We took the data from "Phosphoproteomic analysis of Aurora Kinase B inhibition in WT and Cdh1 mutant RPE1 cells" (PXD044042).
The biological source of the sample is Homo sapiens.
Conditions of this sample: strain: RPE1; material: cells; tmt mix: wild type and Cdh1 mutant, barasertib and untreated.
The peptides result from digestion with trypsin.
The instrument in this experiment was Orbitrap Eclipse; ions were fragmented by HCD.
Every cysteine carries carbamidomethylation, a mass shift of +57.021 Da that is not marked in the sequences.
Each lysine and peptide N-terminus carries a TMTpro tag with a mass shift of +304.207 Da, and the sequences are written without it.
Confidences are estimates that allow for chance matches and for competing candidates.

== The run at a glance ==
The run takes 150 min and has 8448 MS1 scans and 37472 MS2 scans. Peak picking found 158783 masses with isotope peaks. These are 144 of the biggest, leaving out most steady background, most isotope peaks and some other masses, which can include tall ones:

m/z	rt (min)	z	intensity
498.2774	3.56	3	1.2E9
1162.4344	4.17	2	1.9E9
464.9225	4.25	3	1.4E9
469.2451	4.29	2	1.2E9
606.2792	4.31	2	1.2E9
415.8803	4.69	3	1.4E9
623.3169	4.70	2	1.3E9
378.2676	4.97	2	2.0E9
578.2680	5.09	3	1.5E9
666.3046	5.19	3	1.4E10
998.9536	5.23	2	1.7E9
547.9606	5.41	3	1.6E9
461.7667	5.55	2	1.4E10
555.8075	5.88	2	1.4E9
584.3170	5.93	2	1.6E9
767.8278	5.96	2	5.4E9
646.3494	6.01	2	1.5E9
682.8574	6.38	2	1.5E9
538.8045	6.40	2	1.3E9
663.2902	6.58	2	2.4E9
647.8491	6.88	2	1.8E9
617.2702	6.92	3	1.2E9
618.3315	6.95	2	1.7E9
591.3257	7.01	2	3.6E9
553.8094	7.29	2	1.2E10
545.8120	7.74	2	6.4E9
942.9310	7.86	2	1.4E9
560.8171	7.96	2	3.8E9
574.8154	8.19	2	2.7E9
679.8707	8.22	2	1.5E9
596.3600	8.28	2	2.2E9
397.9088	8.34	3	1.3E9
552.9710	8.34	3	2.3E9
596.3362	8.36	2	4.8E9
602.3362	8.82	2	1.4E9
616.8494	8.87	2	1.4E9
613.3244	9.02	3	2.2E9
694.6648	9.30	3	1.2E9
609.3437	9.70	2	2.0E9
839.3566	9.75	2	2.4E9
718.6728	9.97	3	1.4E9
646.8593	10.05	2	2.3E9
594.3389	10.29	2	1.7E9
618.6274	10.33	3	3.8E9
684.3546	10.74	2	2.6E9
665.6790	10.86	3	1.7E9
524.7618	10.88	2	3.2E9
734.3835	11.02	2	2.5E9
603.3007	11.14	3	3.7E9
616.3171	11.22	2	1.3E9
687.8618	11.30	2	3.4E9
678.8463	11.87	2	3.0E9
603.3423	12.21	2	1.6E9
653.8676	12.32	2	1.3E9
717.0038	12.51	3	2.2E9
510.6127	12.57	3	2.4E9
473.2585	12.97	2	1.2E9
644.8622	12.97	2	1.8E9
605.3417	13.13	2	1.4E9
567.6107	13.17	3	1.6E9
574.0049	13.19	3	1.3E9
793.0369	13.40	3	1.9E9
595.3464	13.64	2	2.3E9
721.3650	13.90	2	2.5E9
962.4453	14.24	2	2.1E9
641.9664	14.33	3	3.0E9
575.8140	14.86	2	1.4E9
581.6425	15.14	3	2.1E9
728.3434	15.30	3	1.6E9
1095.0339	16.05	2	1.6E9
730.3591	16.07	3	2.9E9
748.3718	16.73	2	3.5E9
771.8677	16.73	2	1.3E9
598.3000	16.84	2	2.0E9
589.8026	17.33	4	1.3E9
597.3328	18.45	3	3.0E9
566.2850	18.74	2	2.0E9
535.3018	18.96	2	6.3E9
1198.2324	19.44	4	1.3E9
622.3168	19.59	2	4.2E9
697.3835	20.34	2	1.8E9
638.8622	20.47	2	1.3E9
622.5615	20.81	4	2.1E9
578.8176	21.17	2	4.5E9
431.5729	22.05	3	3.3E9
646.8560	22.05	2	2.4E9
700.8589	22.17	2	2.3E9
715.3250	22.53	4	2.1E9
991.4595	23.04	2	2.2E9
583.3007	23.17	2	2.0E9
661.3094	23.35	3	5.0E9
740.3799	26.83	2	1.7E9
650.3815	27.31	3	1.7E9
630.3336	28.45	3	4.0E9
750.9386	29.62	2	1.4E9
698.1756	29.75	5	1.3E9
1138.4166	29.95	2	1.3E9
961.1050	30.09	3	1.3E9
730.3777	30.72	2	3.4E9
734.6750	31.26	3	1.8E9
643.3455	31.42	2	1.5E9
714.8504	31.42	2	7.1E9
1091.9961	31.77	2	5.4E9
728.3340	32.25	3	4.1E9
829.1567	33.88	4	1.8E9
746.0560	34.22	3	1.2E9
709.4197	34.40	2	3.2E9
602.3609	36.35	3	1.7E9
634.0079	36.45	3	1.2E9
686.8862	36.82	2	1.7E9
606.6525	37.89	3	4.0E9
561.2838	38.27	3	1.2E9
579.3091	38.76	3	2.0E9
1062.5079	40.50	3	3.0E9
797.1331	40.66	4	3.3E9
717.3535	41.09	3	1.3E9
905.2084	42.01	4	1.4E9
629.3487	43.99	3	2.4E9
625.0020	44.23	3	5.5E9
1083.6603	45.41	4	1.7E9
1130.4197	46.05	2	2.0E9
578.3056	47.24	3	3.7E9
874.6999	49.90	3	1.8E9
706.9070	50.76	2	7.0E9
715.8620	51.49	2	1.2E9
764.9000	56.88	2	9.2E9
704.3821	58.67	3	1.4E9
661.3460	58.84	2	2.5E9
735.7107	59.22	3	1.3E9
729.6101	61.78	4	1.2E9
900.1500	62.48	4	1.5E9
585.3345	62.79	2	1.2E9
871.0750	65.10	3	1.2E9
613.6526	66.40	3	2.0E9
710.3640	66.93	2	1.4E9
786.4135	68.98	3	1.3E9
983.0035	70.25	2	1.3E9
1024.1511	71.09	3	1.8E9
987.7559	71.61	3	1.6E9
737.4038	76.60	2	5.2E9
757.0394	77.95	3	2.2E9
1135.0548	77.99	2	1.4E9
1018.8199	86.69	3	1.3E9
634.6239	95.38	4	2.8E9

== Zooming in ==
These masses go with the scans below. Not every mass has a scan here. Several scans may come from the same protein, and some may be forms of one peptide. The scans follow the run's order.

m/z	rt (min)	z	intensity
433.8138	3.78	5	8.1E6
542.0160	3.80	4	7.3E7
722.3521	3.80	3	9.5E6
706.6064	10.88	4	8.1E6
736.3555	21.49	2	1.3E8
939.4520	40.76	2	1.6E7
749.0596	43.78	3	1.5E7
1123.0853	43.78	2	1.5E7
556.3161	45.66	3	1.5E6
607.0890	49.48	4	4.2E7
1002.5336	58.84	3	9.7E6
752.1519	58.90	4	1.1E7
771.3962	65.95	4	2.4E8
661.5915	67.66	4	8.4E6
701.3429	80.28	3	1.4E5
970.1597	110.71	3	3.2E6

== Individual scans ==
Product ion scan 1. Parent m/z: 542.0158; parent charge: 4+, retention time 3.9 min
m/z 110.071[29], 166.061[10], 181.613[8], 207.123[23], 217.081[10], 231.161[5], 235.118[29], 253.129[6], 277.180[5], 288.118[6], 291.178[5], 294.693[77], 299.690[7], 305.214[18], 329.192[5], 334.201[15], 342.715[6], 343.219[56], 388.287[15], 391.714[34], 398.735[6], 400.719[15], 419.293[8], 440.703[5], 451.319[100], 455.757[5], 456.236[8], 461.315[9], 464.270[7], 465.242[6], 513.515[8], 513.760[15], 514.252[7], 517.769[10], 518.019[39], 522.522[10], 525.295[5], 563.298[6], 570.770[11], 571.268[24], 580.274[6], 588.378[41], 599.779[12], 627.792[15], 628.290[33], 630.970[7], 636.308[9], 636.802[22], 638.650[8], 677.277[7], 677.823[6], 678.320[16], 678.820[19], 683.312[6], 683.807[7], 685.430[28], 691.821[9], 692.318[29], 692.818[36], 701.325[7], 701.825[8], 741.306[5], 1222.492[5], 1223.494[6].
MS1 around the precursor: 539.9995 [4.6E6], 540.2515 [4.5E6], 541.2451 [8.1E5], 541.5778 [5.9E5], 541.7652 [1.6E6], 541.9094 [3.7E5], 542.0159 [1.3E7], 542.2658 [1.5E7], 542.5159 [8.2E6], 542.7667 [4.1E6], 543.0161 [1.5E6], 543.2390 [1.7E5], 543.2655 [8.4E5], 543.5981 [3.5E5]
Fragment matches: {"110.071": "Imm-H", "207.123": "int. PH-CO", "231.161": "b1++", "235.118": "int. PH", "291.178": "b2-NH3++", "294.693": "y2++", "299.690": "b2++", "305.214": "cleaved tag", "334.201": "b3-H3PO4++", "343.219": "y3++", "391.714": "b4-H3PO4++", "398.735": "y4-NH3++", "440.703": "b4++", "451.319": "y1", "455.757": "y6-NH3++", "456.236": "b5-H3PO4++", "461.315": "b1", "464.270": "y6++", "570.770": "b7-H3PO4++", "588.378": "y2", "627.792": "b9-H3PO4++", "685.430": "y3", "691.821": "b10-H3PO4++", "692.318": "y10-NH3++", "692.818": "y10-NH3++ iso1"}
Candidate sequences:
1. RHS[Phospho]DENDGGQPHK - 0.99
From: Nuclear cap-binding protein subunit 1 (NCBP1, Q09161)

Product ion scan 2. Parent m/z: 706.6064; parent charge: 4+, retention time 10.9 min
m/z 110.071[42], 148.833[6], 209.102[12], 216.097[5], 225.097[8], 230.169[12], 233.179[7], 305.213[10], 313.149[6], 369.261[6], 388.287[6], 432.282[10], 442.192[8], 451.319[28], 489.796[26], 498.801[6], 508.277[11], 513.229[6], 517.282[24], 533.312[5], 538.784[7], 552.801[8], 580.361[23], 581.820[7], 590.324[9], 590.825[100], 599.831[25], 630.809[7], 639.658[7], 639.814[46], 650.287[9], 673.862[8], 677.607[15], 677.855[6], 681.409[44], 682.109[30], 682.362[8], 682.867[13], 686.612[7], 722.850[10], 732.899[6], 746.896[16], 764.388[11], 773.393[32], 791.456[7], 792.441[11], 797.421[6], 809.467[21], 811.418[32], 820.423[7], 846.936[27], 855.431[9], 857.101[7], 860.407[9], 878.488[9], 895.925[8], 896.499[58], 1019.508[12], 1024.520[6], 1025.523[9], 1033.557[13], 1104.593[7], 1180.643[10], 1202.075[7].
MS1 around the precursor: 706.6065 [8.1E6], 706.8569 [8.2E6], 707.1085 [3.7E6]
Fragment matches: {"110.071": "Imm-H", "209.102": "int. AH", "216.097": "int. SQ", "225.097": "int. HS", "305.213": "cleaved tag", "313.149": "int. PSQ", "369.261": "b1++", "432.282": "b3-H3PO4++", "442.192": "int. PSQE", "451.319": "y1", "489.796": "b4-H3PO4++", "508.277": "y6-H2O++", "513.229": "int. PSQEA", "517.282": "y6++", "533.312": "b5-H3PO4++", "538.784": "b4++", "552.801": "y7++", "580.361": "y2", "590.825": "b6-H3PO4++", "630.809": "b6-H2O++", "639.814": "b6++", "650.287": "int. PSQEAH", "681.409": "y3", "682.109": "precursor-H3PO4++++", "682.362": "precursor-H3PO4++++ iso1", "682.867": "b8-H3PO4++", "722.850": "b8-H2O++", "746.896": "b9-H3PO4++", "764.388": "y11-H2O++", "773.393": "y11++", "791.456": "y4-H2O", "792.441": "y4-NH3", "809.467": "y4", "811.418": "b10-H3PO4++", "846.936": "b11-H3PO4++", "860.407": "b10++", "878.488": "y5-H2O", "895.925": "b11++", "896.499": "y5", "1033.557": "y6", "1104.593": "y7", "1180.643": "b6-H3PO4"}
Candidate sequences:
1. KGS[Phospho]DSDPSQEAHSQTEK - 0.98
From: Isoform 3 of Basic helix-loop-helix ARNT-like protein 2 (BMAL2, Q8WYA1-3) (or a close relative)

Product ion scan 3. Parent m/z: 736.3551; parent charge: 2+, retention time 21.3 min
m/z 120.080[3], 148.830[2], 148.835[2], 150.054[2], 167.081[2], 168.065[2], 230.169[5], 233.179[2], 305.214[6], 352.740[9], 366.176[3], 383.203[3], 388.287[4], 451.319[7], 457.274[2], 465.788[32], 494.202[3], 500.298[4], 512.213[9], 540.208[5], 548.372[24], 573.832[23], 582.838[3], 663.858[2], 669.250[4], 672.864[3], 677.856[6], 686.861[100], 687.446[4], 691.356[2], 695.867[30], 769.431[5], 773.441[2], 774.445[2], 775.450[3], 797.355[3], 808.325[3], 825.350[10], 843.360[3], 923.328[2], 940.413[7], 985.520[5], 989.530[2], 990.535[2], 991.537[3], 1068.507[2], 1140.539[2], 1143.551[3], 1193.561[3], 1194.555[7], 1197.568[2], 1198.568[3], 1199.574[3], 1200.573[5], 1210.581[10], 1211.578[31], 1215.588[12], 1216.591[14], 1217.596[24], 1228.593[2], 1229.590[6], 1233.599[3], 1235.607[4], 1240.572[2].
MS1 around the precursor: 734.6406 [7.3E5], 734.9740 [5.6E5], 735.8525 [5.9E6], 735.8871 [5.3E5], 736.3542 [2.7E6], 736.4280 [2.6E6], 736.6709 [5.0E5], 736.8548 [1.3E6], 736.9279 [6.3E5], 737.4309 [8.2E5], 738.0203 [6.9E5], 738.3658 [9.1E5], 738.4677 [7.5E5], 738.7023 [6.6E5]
Fragment matches: -
Candidate sequences: none found

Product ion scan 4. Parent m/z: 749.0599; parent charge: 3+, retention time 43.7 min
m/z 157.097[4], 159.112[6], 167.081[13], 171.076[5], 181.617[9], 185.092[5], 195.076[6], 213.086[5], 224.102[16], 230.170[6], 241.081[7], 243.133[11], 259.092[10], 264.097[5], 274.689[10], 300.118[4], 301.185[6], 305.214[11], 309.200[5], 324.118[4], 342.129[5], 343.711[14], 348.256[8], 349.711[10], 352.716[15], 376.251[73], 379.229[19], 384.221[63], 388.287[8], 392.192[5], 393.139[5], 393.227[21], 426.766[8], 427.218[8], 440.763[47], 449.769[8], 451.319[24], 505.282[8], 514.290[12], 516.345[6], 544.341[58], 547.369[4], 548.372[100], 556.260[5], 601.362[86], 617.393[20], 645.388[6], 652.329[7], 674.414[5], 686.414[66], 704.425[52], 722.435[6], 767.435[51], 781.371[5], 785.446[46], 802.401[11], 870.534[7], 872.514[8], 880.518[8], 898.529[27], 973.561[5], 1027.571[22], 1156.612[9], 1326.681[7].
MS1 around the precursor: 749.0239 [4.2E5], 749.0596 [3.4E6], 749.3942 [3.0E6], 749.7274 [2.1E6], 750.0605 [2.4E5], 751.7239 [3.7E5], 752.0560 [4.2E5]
Fragment matches: {"157.097": "int. PS-CO", "167.081": "int. PS-H2O", "185.092": "int. PS", "241.081": "int. EE-H2O", "243.133": "int. LE", "259.092": "int. EE", "274.689": "y2++", "305.214": "cleaved tag", "309.200": "y3-H3PO4++", "348.256": "a1", "352.716": "y4-H3PO4++", "376.251": "b1", "427.218": "int. PSLE", "451.319": "y1", "516.345": "a3", "544.341": "b3", "548.372": "y2", "556.260": "int. PSLEE", "601.362": "b4", "617.393": "y3-H3PO4", "704.425": "y4-H3PO4", "767.435": "b6-H2O", "785.446": "b6", "802.401": "y4", "870.534": "a7", "880.518": "b7-H2O", "898.529": "b7", "1027.571": "b8", "1156.612": "b9", "1326.681": "b11-H2O"}
Candidate sequences:
1. APAGPSLEETSVSS[Phospho]PK - 0.99
From: HEAT repeat-containing protein 6 (HEATR6, Q6AI08)

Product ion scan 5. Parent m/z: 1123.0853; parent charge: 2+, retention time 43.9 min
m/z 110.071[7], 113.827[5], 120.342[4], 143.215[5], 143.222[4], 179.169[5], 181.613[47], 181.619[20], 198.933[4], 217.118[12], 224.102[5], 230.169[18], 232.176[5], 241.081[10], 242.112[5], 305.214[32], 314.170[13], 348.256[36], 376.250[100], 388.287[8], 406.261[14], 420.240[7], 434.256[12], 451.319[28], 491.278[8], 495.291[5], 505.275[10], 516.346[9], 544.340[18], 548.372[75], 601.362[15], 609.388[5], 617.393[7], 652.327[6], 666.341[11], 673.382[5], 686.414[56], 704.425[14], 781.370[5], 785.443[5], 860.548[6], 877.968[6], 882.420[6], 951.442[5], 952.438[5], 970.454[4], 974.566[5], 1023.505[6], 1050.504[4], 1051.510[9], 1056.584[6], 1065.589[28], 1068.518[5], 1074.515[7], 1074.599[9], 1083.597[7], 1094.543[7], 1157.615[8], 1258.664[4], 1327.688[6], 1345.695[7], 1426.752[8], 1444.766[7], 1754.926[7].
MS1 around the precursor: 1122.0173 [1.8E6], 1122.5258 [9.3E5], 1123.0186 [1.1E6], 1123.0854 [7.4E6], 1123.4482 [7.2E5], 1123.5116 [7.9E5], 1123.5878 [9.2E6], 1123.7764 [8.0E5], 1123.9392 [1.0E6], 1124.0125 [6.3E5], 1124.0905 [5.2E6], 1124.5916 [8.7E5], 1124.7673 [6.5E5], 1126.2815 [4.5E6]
The same neutral mass as scan 4, in a different charge state and at about the same time. Recurring here: that scan's b1, b3, b4, b6, y1 and y2.
Fragment matches: {"224.102": "int. GPS-H2O", "242.112": "int. GPS", "305.214": "cleaved tag", "348.256": "a1", "376.250": "b1", "451.319": "y1", "516.346": "a3", "544.340": "b3", "548.372": "y2", "601.362": "b4", "617.393": "y3-H3PO4", "704.425": "y4-H3PO4", "785.443": "b6"}
Candidate sequences:
1. APAGPSLEETSVSS[Phospho]PK - 0.95
2. APAGPSLEETSVS[Phospho]SPK - 0.05
From: HEAT repeat-containing protein 6 (HEATR6, Q6AI08)

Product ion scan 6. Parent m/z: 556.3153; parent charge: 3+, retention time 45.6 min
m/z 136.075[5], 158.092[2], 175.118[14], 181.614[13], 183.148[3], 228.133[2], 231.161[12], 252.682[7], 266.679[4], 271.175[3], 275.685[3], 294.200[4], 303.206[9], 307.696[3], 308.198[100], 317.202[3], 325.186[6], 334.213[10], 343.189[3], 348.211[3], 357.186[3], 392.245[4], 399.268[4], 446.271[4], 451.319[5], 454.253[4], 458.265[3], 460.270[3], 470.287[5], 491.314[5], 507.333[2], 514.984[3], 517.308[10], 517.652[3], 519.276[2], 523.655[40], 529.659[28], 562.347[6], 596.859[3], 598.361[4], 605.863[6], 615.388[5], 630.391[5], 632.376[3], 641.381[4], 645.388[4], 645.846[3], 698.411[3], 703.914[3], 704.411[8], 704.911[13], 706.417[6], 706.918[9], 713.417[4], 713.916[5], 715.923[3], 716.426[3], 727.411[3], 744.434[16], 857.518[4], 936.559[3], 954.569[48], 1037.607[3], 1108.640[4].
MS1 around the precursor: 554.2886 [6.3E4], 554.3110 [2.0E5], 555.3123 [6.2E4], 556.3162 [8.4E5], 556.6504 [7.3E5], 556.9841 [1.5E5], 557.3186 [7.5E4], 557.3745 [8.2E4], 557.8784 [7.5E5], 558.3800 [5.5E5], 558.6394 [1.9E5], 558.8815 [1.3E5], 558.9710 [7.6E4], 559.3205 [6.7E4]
Fragment matches: {"158.092": "y1-NH3", "175.118": "y1", "228.133": "int. IN", "231.161": "b1++", "266.679": "b2++", "271.175": "y2-NH3", "308.198": "b3-H3PO4++", "325.186": "int. PIN", "357.186": "b3++", "446.271": "y4", "470.287": "b6-H3PO4++", "517.308": "y5", "519.276": "b6++", "523.655": "precursor-H3PO4+++", "562.347": "b8-H3PO4++", "605.863": "b9-H3PO4++", "615.388": "b3-H3PO4", "630.391": "y6", "641.381": "b10-H3PO4++", "645.846": "b9-H2O++", "727.411": "y7-NH3", "744.434": "y7", "857.518": "y8", "936.559": "y9-H2O", "954.569": "y9", "1037.607": "y10-H3PO4", "1108.640": "y11-H3PO4"}
Candidate sequences:
1. RAT[Phospho]PINLASAIR - 0.99
From: RNA polymerase II elongation factor ELL (ELL, P55199)

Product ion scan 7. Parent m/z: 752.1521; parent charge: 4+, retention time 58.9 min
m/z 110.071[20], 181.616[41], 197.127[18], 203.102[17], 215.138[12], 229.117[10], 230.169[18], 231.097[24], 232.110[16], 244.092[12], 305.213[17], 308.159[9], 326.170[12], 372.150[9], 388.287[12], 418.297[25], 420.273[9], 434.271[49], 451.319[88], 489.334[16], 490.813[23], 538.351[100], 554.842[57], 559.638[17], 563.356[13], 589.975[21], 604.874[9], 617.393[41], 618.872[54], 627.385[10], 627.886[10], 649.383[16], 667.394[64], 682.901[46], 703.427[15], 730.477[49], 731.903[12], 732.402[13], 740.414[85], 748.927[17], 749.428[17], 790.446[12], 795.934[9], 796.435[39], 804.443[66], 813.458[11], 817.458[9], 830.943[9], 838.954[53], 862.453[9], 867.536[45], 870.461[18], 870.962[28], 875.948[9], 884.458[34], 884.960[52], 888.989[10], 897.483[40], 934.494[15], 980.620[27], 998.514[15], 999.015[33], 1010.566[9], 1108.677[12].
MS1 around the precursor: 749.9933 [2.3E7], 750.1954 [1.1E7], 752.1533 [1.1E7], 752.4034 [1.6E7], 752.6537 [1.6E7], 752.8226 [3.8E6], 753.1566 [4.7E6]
Fragment matches: {"110.071": "Imm-H", "197.127": "int. IT-H2O", "203.102": "int. TE-CO", "215.138": "int. IT", "229.117": "int. VE", "231.097": "int. TE", "244.092": "int. QD", "305.213": "cleaved tag", "372.150": "int. QQD", "418.297": "b1", "434.271": "b5++", "451.319": "y1", "489.334": "b2", "490.813": "b6++", "538.351": "y2", "554.842": "b7++", "617.393": "b3", "618.872": "b8++", "649.383": "y3-H2O", "667.394": "y3", "682.901": "b9++", "730.477": "b4", "731.903": "b10-NH3++", "732.402": "b10-NH3++ iso1", "740.414": "b10++", "795.934": "b11-NH3++", "796.435": "y4", "804.443": "b11++", "867.536": "b5", "875.948": "b12-NH3++", "884.458": "b12++", "884.960": "b12++ iso1", "897.483": "y5", "980.620": "b6", "998.514": "b14++", "999.015": "b14++ iso1", "1010.566": "y6", "1108.677": "b7"}
Candidate sequences:
1. LAQIHIQQQDQCVEITEESK - 0.99
From: Dynactin subunit 3 (DCTN3, O75935)

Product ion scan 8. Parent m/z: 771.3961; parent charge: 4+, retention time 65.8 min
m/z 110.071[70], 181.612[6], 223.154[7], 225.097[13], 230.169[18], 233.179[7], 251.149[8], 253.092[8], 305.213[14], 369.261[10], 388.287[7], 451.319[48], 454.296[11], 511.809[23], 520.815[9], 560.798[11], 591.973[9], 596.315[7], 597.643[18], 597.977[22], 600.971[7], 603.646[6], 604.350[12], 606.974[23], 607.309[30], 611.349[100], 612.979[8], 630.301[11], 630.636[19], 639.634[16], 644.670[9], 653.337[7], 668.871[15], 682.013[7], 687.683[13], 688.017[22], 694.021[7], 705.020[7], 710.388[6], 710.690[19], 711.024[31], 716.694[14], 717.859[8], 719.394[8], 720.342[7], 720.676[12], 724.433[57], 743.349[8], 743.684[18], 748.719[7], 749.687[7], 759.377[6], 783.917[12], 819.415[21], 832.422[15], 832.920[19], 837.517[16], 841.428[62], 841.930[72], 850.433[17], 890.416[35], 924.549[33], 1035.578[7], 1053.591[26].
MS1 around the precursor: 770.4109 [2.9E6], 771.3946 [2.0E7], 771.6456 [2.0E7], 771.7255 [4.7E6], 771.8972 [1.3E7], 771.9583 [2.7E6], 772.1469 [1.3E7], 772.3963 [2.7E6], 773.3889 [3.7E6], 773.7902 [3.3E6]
Fragment matches: {"110.071": "Imm-H", "223.154": "int. HL-CO", "225.097": "int. DH-CO", "251.149": "int. HL", "253.092": "int. DH", "305.213": "cleaved tag", "369.261": "b1++", "451.319": "y1", "454.296": "b3-H3PO4++", "511.809": "b4-H3PO4++", "560.798": "b4++", "596.315": "b5++", "604.350": "b6-H3PO4++", "611.349": "y2", "639.634": "b11+++", "653.337": "b6++", "668.871": "b7-H3PO4++", "717.859": "b7++", "719.394": "b8-H3PO4++", "720.342": "b13+++", "720.676": "b13+++ iso1", "724.433": "y3", "759.377": "b8-H2O++", "783.917": "b9-H3PO4++", "837.517": "y4", "841.428": "b10-H3PO4++", "841.930": "b10-H3PO4++ iso1", "890.416": "b10++", "924.549": "y5", "1035.578": "y6-H2O", "1053.591": "y6"}
Candidate sequences:
1. KTS[Phospho]DANETEDHLESLICK - 0.75
2. KT[Phospho]SDANETEDHLESLICK - 0.25
From: Nuclear cap-binding protein subunit 1 (NCBP1, Q09161)

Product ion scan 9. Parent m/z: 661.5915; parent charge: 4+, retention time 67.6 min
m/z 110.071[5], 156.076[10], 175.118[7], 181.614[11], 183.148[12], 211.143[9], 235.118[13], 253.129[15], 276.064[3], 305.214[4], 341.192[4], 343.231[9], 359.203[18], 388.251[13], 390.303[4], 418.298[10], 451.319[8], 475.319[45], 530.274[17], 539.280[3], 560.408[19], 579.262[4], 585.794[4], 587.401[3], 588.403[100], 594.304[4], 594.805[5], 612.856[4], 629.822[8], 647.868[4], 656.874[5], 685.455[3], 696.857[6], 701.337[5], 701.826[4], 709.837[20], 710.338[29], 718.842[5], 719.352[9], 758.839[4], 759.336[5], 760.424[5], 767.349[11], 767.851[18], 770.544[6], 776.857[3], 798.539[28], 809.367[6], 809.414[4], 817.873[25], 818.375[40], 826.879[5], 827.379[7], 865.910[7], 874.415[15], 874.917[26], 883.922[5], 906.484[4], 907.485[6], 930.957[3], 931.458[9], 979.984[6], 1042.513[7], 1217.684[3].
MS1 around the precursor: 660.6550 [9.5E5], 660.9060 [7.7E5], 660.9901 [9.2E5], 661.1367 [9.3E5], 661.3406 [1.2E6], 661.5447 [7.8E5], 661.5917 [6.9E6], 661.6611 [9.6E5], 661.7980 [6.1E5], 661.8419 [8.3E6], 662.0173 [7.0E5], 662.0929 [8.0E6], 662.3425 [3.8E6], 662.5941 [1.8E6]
Fragment matches: {"110.071": "Imm-H", "175.118": "y1", "183.148": "int. LP-CO", "211.143": "int. LP", "235.118": "int. PH", "276.064": "int. DC", "305.214": "cleaved tag", "341.192": "y3-H2O", "359.203": "y3", "390.303": "a1", "418.298": "b1", "475.319": "b2", "530.274": "y10-H3PO4++", "560.408": "a3", "579.262": "y10++", "588.403": "b3", "594.304": "y11-H3PO4++", "594.805": "y11-H3PO4++ iso1", "629.822": "y12-H3PO4++", "685.455": "b4", "709.837": "y13-H3PO4++", "710.338": "y13-H3PO4++ iso1", "719.352": "y7-H3PO4", "767.349": "y14-H3PO4++", "767.851": "y14-H3PO4++ iso1", "770.544": "a5", "798.539": "b5", "817.873": "y15-H3PO4++", "818.375": "y15-H3PO4++ iso1", "874.415": "y16-H3PO4++", "874.917": "y16-H3PO4++ iso1", "930.957": "y17-H3PO4++"}
Candidate sequences:
1. LGLPLLTDCAQPSRPHGS[Phospho]PSR - 0.95
From: RNA polymerase II elongation factor ELL (ELL, P55199)

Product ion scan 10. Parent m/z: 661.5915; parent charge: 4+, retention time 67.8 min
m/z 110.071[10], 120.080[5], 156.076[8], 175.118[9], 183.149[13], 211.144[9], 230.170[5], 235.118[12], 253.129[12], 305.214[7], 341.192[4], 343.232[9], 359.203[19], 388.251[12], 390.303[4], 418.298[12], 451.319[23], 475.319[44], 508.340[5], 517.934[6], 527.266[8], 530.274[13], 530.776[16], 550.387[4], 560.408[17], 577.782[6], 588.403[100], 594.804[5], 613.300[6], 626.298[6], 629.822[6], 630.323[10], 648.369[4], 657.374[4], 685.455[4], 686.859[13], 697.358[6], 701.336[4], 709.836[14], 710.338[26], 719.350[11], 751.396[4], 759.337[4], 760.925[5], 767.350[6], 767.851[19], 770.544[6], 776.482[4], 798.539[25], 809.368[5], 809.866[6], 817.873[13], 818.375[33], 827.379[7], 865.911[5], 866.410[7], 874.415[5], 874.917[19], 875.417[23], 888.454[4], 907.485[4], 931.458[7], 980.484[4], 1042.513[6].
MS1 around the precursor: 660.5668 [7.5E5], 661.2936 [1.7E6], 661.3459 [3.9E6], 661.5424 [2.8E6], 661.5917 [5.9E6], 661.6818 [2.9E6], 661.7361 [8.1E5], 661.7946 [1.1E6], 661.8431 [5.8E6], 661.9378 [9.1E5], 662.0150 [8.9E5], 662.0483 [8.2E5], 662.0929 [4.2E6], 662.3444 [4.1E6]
The same precursor as scan 9 and at about the same time. Recurring here: that scan's b1, b2, b3, b4, b5, y1 and y3.
Fragment matches: {"110.071": "Imm-H", "175.118": "y1", "183.149": "int. LP-CO", "211.144": "int. LP", "235.118": "int. PH", "305.214": "cleaved tag", "341.192": "y3-H2O", "359.203": "y3", "390.303": "a1", "418.298": "b1", "475.319": "b2", "530.274": "y10-H3PO4++", "530.776": "y10-H3PO4++ iso1", "560.408": "a3", "588.403": "b3", "629.822": "y12-H3PO4++", "685.455": "b4", "709.836": "y13-H3PO4++", "719.350": "y7-H3PO4", "767.350": "y14-H3PO4++", "770.544": "a5", "798.539": "b5", "817.873": "y15-H3PO4++", "874.415": "y16-H3PO4++"}
Candidate sequences:
1. LGLPLLTDCAQPSRPHGS[Phospho]PSR - 0.95
From: RNA polymerase II elongation factor ELL (ELL, P55199)

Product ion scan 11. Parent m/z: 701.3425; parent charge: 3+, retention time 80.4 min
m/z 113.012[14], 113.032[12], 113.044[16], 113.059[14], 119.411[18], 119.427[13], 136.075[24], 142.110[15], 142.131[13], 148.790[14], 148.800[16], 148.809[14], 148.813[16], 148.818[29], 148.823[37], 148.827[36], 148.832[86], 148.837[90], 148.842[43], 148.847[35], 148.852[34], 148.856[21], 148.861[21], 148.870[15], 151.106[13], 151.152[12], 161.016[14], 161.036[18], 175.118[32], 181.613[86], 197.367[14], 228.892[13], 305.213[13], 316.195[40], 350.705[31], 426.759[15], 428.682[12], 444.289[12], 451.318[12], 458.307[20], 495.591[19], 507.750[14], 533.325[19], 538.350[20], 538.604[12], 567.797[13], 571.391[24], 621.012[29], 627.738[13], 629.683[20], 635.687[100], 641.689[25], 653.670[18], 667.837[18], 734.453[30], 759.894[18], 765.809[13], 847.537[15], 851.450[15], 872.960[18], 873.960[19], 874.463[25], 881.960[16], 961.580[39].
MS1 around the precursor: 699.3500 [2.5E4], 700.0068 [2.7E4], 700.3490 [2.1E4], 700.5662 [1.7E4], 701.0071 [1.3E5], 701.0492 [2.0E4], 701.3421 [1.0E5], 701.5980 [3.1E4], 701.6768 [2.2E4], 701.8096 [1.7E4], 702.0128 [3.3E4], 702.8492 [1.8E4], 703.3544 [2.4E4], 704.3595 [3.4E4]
Fragment matches: {"136.075": "Imm-Y", "175.118": "y1", "305.213": "cleaved tag", "316.195": "b3-H3PO4++", "458.307": "y4", "571.391": "y5", "627.738": "b7++", "734.453": "y6", "765.809": "b9++", "847.537": "y7", "961.580": "y8"}
Candidate sequences:
1. RTS[Phospho]S[Phospho]EDNLYLAVLR with an M+1 precursor - 0.50
2. RT[Phospho]SS[Phospho]EDNLYLAVLR with an M+1 precursor - 0.05
3. other - 0.45
From: Isoform 4 of Plectin (PLEC, Q15149-4), if the peptide is right

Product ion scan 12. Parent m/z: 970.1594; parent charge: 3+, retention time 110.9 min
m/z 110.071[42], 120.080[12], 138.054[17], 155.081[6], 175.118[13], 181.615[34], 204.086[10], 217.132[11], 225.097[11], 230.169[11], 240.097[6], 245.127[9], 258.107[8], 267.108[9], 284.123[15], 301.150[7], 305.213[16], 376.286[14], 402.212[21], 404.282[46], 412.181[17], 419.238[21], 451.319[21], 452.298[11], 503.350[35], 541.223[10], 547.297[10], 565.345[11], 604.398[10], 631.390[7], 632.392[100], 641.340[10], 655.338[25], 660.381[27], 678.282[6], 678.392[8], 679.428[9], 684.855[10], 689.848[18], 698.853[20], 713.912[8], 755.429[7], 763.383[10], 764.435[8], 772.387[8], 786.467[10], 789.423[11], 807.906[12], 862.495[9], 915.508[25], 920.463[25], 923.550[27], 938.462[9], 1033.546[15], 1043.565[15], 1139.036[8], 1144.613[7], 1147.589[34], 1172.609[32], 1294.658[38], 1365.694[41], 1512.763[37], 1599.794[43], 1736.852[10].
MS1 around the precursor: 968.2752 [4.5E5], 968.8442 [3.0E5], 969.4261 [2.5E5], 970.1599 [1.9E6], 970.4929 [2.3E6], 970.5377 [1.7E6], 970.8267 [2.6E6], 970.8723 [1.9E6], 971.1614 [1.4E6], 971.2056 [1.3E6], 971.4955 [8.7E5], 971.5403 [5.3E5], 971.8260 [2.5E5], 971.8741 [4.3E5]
Fragment matches: {"110.071": "Imm-H", "120.080": "Imm-F", "155.081": "int. PG", "175.118": "y1", "217.132": "int. PF-CO", "225.097": "int. HS", "240.097": "int. EQ-H2O", "245.127": "int. PF", "258.107": "int. EQ", "267.108": "int. EH", "284.123": "int. EPG", "305.213": "cleaved tag", "376.286": "a1", "402.212": "y3-NH3", "404.282": "b1", "412.181": "int. PGEQ", "419.238": "y3", "503.350": "b2", "541.223": "int. PGEQE", "547.297": "y4", "604.398": "a3", "632.392": "b3", "655.338": "b9++", "660.381": "y5", "678.282": "int. PGEQEH", "689.848": "b10-H2O++", "698.853": "b10++", "763.383": "b11-H2O++", "772.387": "b11++", "786.467": "b5", "789.423": "y6", "807.906": "b12++", "915.508": "b6", "920.463": "y7", "938.462": "b14++", "1033.546": "y8", "1043.565": "b7", "1139.036": "y19++", "1144.613": "a8", "1147.589": "y9", "1172.609": "b8", "1294.658": "y10", "1365.694": "y11", "1512.763": "y12", "1599.794": "y13", "1736.852": "y14"}
Candidate sequences:
1. VVEPGEQEHSFAFNIMEIQPFR - 0.99
From: Semaphorin-7A (SEMA7A, O75326)

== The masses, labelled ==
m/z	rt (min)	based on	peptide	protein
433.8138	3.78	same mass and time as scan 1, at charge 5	RHS[Phospho]DENDGGQPHK	NCBP1
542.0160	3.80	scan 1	RHS[Phospho]DENDGGQPHK	NCBP1
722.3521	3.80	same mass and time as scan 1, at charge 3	RHS[Phospho]DENDGGQPHK	NCBP1
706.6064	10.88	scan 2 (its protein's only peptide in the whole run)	KGS[Phospho]DSDPSQEAHSQTEK	BMAL2 (or a close relative) (rests on one peptide)
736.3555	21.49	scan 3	no label	-
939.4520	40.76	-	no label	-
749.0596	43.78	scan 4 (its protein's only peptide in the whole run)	APAGPSLEETSVSS[Phospho]PK	HEATR6 (rests on one peptide)
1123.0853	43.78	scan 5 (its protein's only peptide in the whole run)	APAGPSLEETSVSS[Phospho]PK (site uncertain)	HEATR6 (rests on one peptide)
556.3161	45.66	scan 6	RAT[Phospho]PINLASAIR	ELL
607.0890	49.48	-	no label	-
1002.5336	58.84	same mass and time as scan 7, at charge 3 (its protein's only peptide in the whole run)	LAQIHIQQQDQCVEITEESK	DCTN3 (rests on one peptide)
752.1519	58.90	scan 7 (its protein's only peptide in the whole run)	LAQIHIQQQDQCVEITEESK	DCTN3 (rests on one peptide)
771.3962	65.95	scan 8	KTS[Phospho]DANETEDHLESLICK (site uncertain)	NCBP1
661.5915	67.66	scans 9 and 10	LGLPLLTDCAQPSRPHGS[Phospho]PSR	ELL
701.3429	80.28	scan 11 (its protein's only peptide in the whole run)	RTS[Phospho]S[Phospho]EDNLYLAVLR with an M+1 precursor (only a guess)	PLEC, if the peptide is right (rests on one peptide)
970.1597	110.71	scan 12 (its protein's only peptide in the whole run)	VVEPGEQEHSFAFNIMEIQPFR	SEMA7A (rests on one peptide)

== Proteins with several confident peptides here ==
- Scans 1 and 8: 2 peptides of Nuclear cap-binding protein subunit 1 (NCBP1, Q09161). These scans cover residues 5-17 and 20-37 of its 790 residues.
- Scans 6, 9 and 10: 2 peptides of RNA polymerase II elongation factor ELL (ELL, P55199). These scans cover residues 178-189 and 425-445 of its 621 residues.